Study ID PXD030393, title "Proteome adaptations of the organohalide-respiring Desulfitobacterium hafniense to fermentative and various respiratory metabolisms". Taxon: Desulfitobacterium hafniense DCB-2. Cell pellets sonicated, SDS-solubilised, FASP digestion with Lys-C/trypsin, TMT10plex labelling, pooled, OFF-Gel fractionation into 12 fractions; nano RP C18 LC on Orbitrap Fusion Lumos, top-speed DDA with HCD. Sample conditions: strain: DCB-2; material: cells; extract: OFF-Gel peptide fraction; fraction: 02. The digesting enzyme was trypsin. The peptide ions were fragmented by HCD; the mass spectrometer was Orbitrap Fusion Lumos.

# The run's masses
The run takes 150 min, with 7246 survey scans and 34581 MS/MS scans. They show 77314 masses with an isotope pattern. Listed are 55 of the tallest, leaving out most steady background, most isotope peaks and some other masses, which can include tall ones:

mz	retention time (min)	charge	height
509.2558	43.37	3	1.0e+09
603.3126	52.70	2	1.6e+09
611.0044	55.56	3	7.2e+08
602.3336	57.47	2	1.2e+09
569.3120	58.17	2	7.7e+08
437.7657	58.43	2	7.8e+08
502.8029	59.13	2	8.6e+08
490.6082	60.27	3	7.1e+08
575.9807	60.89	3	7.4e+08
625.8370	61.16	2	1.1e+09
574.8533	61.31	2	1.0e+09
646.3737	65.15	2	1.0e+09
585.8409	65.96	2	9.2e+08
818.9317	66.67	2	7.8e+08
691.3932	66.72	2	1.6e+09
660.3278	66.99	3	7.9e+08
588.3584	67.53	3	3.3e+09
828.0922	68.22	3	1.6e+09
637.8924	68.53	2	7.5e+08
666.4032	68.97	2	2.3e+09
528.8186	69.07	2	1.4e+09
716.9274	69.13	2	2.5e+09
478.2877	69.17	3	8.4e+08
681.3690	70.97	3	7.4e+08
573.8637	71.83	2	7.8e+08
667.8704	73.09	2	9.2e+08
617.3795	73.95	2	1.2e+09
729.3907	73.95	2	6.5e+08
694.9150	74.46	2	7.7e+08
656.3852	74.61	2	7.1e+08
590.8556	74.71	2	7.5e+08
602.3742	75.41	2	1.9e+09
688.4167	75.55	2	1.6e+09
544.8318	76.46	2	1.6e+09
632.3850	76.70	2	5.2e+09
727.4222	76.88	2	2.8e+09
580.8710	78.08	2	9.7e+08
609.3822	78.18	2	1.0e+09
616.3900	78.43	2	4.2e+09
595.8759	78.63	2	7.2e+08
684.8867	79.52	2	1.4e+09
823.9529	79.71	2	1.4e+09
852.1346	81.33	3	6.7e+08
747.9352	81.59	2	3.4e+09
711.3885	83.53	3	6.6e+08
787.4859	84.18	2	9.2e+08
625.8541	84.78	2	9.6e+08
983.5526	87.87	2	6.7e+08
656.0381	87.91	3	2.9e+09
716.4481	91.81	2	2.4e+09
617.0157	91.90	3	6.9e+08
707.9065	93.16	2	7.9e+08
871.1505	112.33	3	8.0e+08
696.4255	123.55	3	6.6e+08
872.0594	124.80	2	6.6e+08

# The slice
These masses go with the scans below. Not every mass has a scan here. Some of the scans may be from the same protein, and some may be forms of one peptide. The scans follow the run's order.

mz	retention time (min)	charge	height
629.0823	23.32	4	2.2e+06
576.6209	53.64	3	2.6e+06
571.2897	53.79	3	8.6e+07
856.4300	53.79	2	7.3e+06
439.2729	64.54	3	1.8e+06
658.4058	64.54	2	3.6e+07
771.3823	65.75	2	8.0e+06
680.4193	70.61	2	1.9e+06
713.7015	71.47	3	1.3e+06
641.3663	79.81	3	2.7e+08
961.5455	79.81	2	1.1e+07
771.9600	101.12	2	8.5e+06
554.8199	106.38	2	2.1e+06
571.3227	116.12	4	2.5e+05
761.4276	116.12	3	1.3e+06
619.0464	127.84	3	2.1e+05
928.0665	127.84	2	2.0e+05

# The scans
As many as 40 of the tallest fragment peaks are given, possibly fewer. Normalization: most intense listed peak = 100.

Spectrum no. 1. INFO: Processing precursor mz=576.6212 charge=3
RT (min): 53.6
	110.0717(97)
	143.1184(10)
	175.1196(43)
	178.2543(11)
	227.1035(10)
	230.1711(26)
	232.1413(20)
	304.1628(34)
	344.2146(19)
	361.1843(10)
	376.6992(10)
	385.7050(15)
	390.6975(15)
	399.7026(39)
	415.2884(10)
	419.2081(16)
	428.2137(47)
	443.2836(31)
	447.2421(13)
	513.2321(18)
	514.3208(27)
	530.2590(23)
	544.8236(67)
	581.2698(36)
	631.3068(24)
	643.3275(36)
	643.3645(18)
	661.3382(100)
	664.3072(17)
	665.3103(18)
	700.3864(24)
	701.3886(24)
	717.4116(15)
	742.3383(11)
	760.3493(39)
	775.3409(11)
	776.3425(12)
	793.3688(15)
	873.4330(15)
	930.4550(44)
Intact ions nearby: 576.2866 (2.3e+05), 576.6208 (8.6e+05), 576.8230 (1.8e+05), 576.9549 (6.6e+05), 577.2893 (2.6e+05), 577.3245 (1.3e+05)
Top candidate: none found

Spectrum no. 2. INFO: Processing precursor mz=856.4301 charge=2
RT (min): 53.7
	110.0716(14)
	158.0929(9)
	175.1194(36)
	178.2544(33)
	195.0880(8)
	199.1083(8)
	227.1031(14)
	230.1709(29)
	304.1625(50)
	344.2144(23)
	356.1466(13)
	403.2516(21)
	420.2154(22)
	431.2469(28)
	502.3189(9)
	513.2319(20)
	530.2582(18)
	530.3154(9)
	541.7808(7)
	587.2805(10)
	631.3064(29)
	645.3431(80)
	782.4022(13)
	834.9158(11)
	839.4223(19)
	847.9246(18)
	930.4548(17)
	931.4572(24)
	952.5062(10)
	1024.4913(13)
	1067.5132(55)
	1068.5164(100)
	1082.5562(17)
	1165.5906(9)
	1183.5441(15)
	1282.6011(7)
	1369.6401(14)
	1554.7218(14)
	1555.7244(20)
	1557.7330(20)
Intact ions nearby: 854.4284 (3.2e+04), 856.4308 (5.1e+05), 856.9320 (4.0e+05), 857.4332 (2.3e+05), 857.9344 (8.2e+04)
Top candidate: [+229.1629]-NSVDHGIETPEER
Confidence: near certain
Competing matches: none close
From: Chemotaxis protein CheA (Dhaf_4155, B8FTS1)
Ion assignments: 110.0716 (immonium H) | 158.0929 (y1-NH3) | 175.1194 (y1) | 195.0880 (internal HG) | 199.1083 (internal TP) | 227.1031 (internal PE) | 230.1709 (whole tag) | 304.1625 (y2) | 344.2144 (b1) | 356.1466 (internal PEE) | 403.2516 (a2) | 420.2154 (b6 2+) | 431.2469 (b2) | 502.3189 (a3) | 513.2319 (y4-NH3) | 530.2582 (y4) | 530.3154 (b3) | 631.3064 (y5) | 645.3431 (b4) | 782.4022 (b5) | 839.4223 (b6) | 930.4548 (y8) | 952.5062 (b7) | 1067.5132 (y9)

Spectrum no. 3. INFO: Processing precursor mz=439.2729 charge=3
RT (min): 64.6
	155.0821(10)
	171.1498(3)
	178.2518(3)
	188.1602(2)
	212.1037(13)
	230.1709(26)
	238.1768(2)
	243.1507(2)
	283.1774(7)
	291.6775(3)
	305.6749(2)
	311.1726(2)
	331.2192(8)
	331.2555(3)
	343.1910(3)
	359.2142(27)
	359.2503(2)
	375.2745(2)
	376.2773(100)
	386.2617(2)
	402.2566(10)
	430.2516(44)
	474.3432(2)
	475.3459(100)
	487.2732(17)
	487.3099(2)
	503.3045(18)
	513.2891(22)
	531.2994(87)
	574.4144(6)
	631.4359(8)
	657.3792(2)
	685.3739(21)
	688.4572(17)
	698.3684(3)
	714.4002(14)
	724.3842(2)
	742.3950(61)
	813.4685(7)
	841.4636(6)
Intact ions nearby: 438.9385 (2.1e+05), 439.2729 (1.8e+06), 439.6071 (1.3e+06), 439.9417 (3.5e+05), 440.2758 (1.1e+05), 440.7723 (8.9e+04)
Top candidate: [+229.1629]-EATPGGVVK[+229.1629]
Confidence: near certain
Competing matches: none close
From: Large ribosomal subunit protein uL14 (rplN, B8G1X6)
Ion assignments: 155.0821 (internal PG) | 212.1037 (internal PGG) | 230.1709 (whole tag) | 238.1768 (y2 2+) | 311.1726 (internal PGGV) | 331.2192 (a1) | 359.2142 (b1) | 359.2503 (y1-NH3) | 376.2773 (y1) | 402.2566 (a2) | 430.2516 (b2) | 475.3459 (y2) | 503.3045 (a3) | 513.2891 (b3-H2O) | 531.2994 (b3) | 574.4144 (y3) | 631.4359 (y4) | 657.3792 (a5) | 685.3739 (b5) | 688.4572 (y5) | 714.4002 (a6) | 724.3842 (b6-H2O) | 742.3950 (b6) | 813.4685 (a7) | 841.4636 (b7)

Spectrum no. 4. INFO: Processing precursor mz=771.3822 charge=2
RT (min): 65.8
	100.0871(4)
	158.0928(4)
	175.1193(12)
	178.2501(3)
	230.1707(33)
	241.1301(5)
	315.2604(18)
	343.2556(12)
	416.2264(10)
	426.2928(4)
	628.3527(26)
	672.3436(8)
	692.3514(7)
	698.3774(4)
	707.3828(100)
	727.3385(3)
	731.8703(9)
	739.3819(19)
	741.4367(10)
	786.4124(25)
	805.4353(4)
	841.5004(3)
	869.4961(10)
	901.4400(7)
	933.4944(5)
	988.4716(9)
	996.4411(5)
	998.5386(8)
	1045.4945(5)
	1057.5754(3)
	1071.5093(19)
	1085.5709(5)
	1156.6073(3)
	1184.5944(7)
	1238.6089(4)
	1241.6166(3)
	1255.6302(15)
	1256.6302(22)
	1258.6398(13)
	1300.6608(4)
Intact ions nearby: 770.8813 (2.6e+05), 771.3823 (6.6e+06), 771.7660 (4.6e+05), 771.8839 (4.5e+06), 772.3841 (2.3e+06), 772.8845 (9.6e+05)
Top candidate: [+229.1629]-LM[+15.9949]SDLQESAM[+15.9949]R
Confidence: very likely
Competing matches: none close
From: Chemotaxis protein CheA (Dhaf_4155, B8FTS1)
Ion assignments: 158.0928 (y1-NH3) | 175.1193 (y1) | 230.1707 (whole tag) | 315.2604 (a1) | 343.2556 (b1) | 416.2264 (y4-CH4SO) | 426.2928 (b2-CH4SO) | 628.3527 (b4-CH4SO) | 692.3514 (b4) | 739.3819 (prec-CH4SO 2+) | 741.4367 (b5-CH4SO) | 786.4124 (y7-CH4SO) | 805.4353 (b5) | 869.4961 (b6-CH4SO) | 901.4400 (y8-CH4SO) | 933.4944 (b6) | 988.4716 (y9-CH4SO) | 998.5386 (b7-CH4SO) | 1085.5709 (b8-CH4SO) | 1156.6073 (b9-CH4SO)

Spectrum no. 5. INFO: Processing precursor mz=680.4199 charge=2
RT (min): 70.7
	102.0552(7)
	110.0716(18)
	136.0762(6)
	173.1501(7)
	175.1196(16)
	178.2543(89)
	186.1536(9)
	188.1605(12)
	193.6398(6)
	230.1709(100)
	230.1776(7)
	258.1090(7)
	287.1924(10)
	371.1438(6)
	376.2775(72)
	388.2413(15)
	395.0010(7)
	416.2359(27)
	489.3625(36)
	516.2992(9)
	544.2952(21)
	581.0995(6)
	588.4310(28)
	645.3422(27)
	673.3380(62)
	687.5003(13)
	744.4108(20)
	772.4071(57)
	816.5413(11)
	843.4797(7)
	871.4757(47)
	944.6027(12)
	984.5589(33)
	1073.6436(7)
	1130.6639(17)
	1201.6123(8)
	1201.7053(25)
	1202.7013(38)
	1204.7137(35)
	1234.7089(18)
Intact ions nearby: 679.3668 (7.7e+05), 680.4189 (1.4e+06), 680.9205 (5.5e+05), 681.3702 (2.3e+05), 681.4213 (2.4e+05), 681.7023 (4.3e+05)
Top candidate: [+229.1629]-GQ[+0.9840]QEVVIK[+229.1629]
Confidence: near certain
Competing matches: none close
From: Chemotaxis protein CheA (Dhaf_4155, B8FTS1)
Ion assignments: 102.0552 (immonium E) | 230.1709 (whole tag) | 258.1090 (internal Q[+0.9840]Q) | 287.1924 (b1) | 376.2775 (y1) | 388.2413 (a2) | 416.2359 (b2) | 489.3625 (y2) | 516.2992 (a3) | 544.2952 (b3) | 588.4310 (y3) | 645.3422 (a4) | 673.3380 (b4) | 687.5003 (y4) | 744.4108 (a5) | 772.4071 (b5) | 816.5413 (y5) | 843.4797 (a6) | 871.4757 (b6) | 944.6027 (y6) | 984.5589 (b7) | 1073.6436 (y7)

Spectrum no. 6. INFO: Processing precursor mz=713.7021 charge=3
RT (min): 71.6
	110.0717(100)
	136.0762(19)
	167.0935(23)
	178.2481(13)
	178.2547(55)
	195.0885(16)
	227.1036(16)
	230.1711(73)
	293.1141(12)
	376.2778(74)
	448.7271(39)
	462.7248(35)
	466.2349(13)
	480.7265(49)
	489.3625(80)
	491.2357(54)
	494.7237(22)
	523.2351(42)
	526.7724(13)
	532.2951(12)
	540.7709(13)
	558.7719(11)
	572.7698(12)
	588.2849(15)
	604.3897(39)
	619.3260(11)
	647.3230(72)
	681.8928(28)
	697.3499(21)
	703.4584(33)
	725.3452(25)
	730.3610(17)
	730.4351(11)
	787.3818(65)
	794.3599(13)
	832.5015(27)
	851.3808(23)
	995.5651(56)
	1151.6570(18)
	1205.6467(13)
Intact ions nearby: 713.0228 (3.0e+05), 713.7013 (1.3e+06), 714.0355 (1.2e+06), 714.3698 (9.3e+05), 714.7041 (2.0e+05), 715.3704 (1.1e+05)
Top candidate: [+229.1629]-SSQDM[+15.9949]GHGVYQ[+0.9840]VDIK[+229.1629]
Confidence: near certain
Competing matches: none close
From: Chemotaxis protein CheA (Dhaf_4155, B8FTS1)
Ion assignments: 110.0717 (immonium H) | 136.0762 (immonium Y) | 167.0935 (internal GH-CO) | 195.0885 (internal GH) | 230.1711 (whole tag) | 293.1141 (internal YQ[+0.9840]) | 376.2778 (y1) | 489.3625 (y2) | 494.7237 (b7 2+) | 523.2351 (b8 2+) | 532.2951 (b3) | 572.7698 (b9 2+) | 604.3897 (y3) | 619.3260 (a4) | 647.3230 (b4) | 703.4584 (y4) | 730.3610 (b5-CH4SO) | 787.3818 (b6-CH4SO) | 794.3599 (b5) | 832.5015 (y5) | 851.3808 (b6) | 995.5651 (y6) | 1151.6570 (y8)

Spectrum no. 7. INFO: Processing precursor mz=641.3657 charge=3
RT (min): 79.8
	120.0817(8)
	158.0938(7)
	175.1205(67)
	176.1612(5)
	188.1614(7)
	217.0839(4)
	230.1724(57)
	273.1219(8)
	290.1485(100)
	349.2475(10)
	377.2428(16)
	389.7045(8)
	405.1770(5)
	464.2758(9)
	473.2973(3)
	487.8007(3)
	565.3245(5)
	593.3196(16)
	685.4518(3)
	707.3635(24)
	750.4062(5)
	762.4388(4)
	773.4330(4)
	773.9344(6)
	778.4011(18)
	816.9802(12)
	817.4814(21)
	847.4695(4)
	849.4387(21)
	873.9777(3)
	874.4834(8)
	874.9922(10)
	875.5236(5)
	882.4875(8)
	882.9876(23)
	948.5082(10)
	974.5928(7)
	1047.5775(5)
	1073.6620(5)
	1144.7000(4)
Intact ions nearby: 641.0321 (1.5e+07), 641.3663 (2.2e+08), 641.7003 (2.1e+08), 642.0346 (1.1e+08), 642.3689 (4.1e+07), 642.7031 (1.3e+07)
Top candidate: [+229.1629]-FSENAAVVIK[+229.1629]DDR
Confidence: near certain
Competing matches: none close
From: Large ribosomal subunit protein uL14 (rplN, B8G1X6)
Ion assignments: 120.0817 (immonium F) | 158.0938 (y1-NH3) | 175.1205 (y1) | 217.0839 (internal SE) | 230.1724 (whole tag) | 273.1219 (y2-NH3) | 290.1485 (y2) | 349.2475 (a1) | 377.2428 (b1) | 405.1770 (y3) | 464.2758 (b2) | 473.2973 (internal K[+229.1629]D) | 487.8007 (y6 2+) | 565.3245 (a3) | 593.3196 (b3) | 685.4518 (internal VIK[+229.1629]D) | 707.3635 (b4) | 750.4062 (a5) | 762.4388 (y4) | 773.4330 (y12 2+) | 773.9344 (y12 2+ isotope) | 778.4011 (b5) | 816.9802 (b11 2+) | 817.4814 (b11 2+ isotope) | 849.4387 (b6) | 875.5236 (y5) | 948.5082 (b7) | 974.5928 (y6) | 1047.5775 (b8) | 1073.6620 (y7) | 1144.7000 (y8)

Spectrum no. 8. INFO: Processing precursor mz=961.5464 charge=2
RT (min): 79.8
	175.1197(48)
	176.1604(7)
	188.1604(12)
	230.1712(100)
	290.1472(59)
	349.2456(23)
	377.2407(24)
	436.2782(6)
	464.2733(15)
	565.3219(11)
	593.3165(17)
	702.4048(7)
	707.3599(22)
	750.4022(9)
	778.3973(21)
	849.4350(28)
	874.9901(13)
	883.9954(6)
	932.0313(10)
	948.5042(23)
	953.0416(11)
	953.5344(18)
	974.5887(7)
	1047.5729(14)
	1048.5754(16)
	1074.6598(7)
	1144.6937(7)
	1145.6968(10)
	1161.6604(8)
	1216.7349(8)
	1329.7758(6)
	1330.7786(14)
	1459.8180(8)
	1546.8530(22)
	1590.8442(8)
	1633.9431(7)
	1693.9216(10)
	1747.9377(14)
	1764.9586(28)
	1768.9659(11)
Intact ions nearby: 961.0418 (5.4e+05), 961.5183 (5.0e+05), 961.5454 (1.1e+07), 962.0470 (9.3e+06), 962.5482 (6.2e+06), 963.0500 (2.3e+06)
Same neutral mass as scan 7, at another charge and at about the same time. Recurring here: that scan's b5, b6, b7, b8, y1, y2, y6 and y8.
Top candidate: [+229.1629]-FSENAAVVIK[+229.1629]DDR
Confidence: near certain
Competing matches: none close
From: Large ribosomal subunit protein uL14 (rplN, B8G1X6)
Ion assignments: 175.1197 (y1) | 230.1712 (whole tag) | 290.1472 (y2) | 349.2456 (a1) | 377.2407 (b1) | 436.2782 (a2) | 464.2733 (b2) | 565.3219 (a3) | 593.3165 (b3) | 707.3599 (b4) | 750.4022 (a5) | 778.3973 (b5) | 849.4350 (b6) | 948.5042 (b7) | 953.0416 (prec-NH3 2+) | 974.5887 (y6) | 1047.5729 (b8) | 1048.5754 (b8 isotope) | 1144.6937 (y8) | 1329.7758 (y10)

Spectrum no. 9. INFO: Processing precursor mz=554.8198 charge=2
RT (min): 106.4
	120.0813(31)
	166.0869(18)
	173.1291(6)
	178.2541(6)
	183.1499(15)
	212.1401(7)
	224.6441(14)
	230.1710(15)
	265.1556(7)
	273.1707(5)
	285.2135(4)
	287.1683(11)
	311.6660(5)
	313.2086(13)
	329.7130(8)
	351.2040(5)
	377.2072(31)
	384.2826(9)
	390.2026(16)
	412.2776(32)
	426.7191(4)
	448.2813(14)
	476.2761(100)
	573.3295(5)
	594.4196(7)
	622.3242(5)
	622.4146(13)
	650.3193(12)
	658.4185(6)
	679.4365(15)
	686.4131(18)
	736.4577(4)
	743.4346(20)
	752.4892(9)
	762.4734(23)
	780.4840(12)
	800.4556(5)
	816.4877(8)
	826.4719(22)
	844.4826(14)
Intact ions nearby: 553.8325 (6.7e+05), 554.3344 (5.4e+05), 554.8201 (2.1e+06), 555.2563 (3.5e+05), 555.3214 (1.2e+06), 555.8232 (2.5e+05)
Top candidate: [+229.1629]-M[+15.9949]VPIGTVF
Confidence: near certain
Competing matches: none close
From: Chemotaxis protein CheA (Dhaf_4155, B8FTS1)
Ion assignments: 120.0813 (immonium F) | 166.0869 (y1) | 230.1710 (whole tag) | 265.1556 (y2) | 377.2072 (b1) | 412.2776 (b2-CH4SO) | 448.2813 (a2) | 476.2761 (b2) | 573.3295 (b3) | 622.4146 (b4-CH4SO) | 658.4185 (a4) | 679.4365 (b5-CH4SO) | 686.4131 (b4) | 743.4346 (b5) | 780.4840 (b6-CH4SO) | 816.4877 (a6) | 826.4719 (b6-H2O) | 844.4826 (b6)

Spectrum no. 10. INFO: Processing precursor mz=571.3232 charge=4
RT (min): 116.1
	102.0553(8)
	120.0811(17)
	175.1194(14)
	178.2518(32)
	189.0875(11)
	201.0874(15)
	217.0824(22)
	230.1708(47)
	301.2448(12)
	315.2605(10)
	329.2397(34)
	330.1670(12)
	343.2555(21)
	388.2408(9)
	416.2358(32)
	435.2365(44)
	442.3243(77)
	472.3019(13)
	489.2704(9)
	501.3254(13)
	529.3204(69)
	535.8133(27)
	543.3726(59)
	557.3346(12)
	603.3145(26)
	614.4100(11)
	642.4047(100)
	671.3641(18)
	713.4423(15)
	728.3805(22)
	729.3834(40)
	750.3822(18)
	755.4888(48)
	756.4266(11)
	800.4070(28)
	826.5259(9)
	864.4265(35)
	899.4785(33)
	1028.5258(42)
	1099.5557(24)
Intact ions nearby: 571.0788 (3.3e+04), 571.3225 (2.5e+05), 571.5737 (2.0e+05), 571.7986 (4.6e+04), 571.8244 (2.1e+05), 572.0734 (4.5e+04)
Top candidate: [+229.1629]-GEILLVSELAEVEVHPYR
Confidence: near certain
Competing matches: none close
From: Chemotaxis protein CheA (Dhaf_4155, B8FTS1)
Ion assignments: 102.0553 (immonium E) | 175.1194 (y1) | 189.0875 (internal SE-CO) | 201.0874 (internal AE) | 217.0824 (internal SE) | 230.1708 (whole tag) | 330.1670 (internal SEL) | 388.2408 (a2) | 416.2358 (b2) | 435.2365 (y3) | 501.3254 (a3) | 529.3204 (b3) | 614.4100 (a4) | 642.4047 (b4) | 671.3641 (y5) | 755.4888 (b5) | 800.4070 (y6) | 899.4785 (y7) | 1028.5258 (y8) | 1099.5557 (y9)

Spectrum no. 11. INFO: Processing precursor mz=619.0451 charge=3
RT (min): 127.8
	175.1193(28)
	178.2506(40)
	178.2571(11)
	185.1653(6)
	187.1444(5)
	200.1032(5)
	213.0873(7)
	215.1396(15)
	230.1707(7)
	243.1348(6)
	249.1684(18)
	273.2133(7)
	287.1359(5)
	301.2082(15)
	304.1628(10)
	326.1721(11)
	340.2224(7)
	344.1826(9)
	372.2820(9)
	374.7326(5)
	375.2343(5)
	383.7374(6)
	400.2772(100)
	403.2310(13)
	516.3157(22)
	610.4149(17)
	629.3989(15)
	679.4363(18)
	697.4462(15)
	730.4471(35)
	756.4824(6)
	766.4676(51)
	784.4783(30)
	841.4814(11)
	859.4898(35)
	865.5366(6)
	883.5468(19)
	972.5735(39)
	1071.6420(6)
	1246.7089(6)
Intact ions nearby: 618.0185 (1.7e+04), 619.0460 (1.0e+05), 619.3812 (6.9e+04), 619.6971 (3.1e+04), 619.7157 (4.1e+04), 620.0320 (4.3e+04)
Top candidate: [+229.1629]-AVPLSSVLETLLVER
Confidence: near certain
Competing matches: none close
From: Chemotaxis protein CheA (Dhaf_4155, B8FTS1)
Ion assignments: 175.1193 (y1) | 187.1444 (internal TL-CO) | 215.1396 (internal TL) | 230.1707 (whole tag) | 243.1348 (internal LE) | 273.2133 (a1) | 287.1359 (y2-NH3) | 301.2082 (b1) | 304.1628 (y2) | 326.1721 (internal LET-H2O) | 344.1826 (internal LET) | 372.2820 (a2) | 400.2772 (b2) | 403.2310 (y3) | 516.3157 (y4) | 610.4149 (b4) | 629.3989 (y5) | 679.4363 (b5-H2O) | 697.4462 (b5) | 730.4471 (y6) | 756.4824 (a6) | 766.4676 (b6-H2O) | 784.4783 (b6) | 841.4814 (y7-H2O) | 859.4898 (y7) | 865.5366 (b7-H2O) | 883.5468 (b7) | 972.5735 (y8) | 1071.6420 (y9)

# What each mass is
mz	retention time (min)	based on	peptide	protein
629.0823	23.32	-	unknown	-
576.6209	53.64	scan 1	unknown	-
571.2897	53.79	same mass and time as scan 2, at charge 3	[+229.1629]-NSVDHGIETPEER	Chemotaxis protein CheA (B8FTS1)
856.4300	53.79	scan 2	[+229.1629]-NSVDHGIETPEER	Chemotaxis protein CheA (B8FTS1)
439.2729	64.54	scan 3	[+229.1629]-EATPGGVVK[+229.1629]	rplN
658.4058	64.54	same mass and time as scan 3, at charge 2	[+229.1629]-EATPGGVVK[+229.1629]	rplN
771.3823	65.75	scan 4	[+229.1629]-LM[+15.9949]SDLQESAM[+15.9949]R	Chemotaxis protein CheA (B8FTS1)
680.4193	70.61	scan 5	[+229.1629]-GQ[+0.9840]QEVVIK[+229.1629]	Chemotaxis protein CheA (B8FTS1)
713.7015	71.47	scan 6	[+229.1629]-SSQDM[+15.9949]GHGVYQ[+0.9840]VDIK[+229.1629]	Chemotaxis protein CheA (B8FTS1)
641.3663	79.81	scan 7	[+229.1629]-FSENAAVVIK[+229.1629]DDR	rplN
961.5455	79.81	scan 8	[+229.1629]-FSENAAVVIK[+229.1629]DDR	rplN
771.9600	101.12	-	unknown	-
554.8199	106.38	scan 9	[+229.1629]-M[+15.9949]VPIGTVF	Chemotaxis protein CheA (B8FTS1)
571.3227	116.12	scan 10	[+229.1629]-GEILLVSELAEVEVHPYR	Chemotaxis protein CheA (B8FTS1)
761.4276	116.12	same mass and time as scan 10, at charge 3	[+229.1629]-GEILLVSELAEVEVHPYR	Chemotaxis protein CheA (B8FTS1)
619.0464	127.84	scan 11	[+229.1629]-AVPLSSVLETLLVER	Chemotaxis protein CheA (B8FTS1)
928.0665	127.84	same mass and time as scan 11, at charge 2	[+229.1629]-AVPLSSVLETLLVER	Chemotaxis protein CheA (B8FTS1)

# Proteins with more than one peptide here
- Scans 2, 4, 5, 6, 9, 10 and 11: 7 peptides of Chemotaxis protein CheA (Dhaf_4155, B8FTS1). These scans cover residues 175-189, 247-264, 392-402, 405-412, 459-471, 605-619 and 680-687 of its 729 residues.
- Scans 3, 7 and 8: 2 peptides of Large ribosomal subunit protein uL14 (rplN, B8G1X6). These scans cover residues 45-53 and 79-91 of its 122 residues.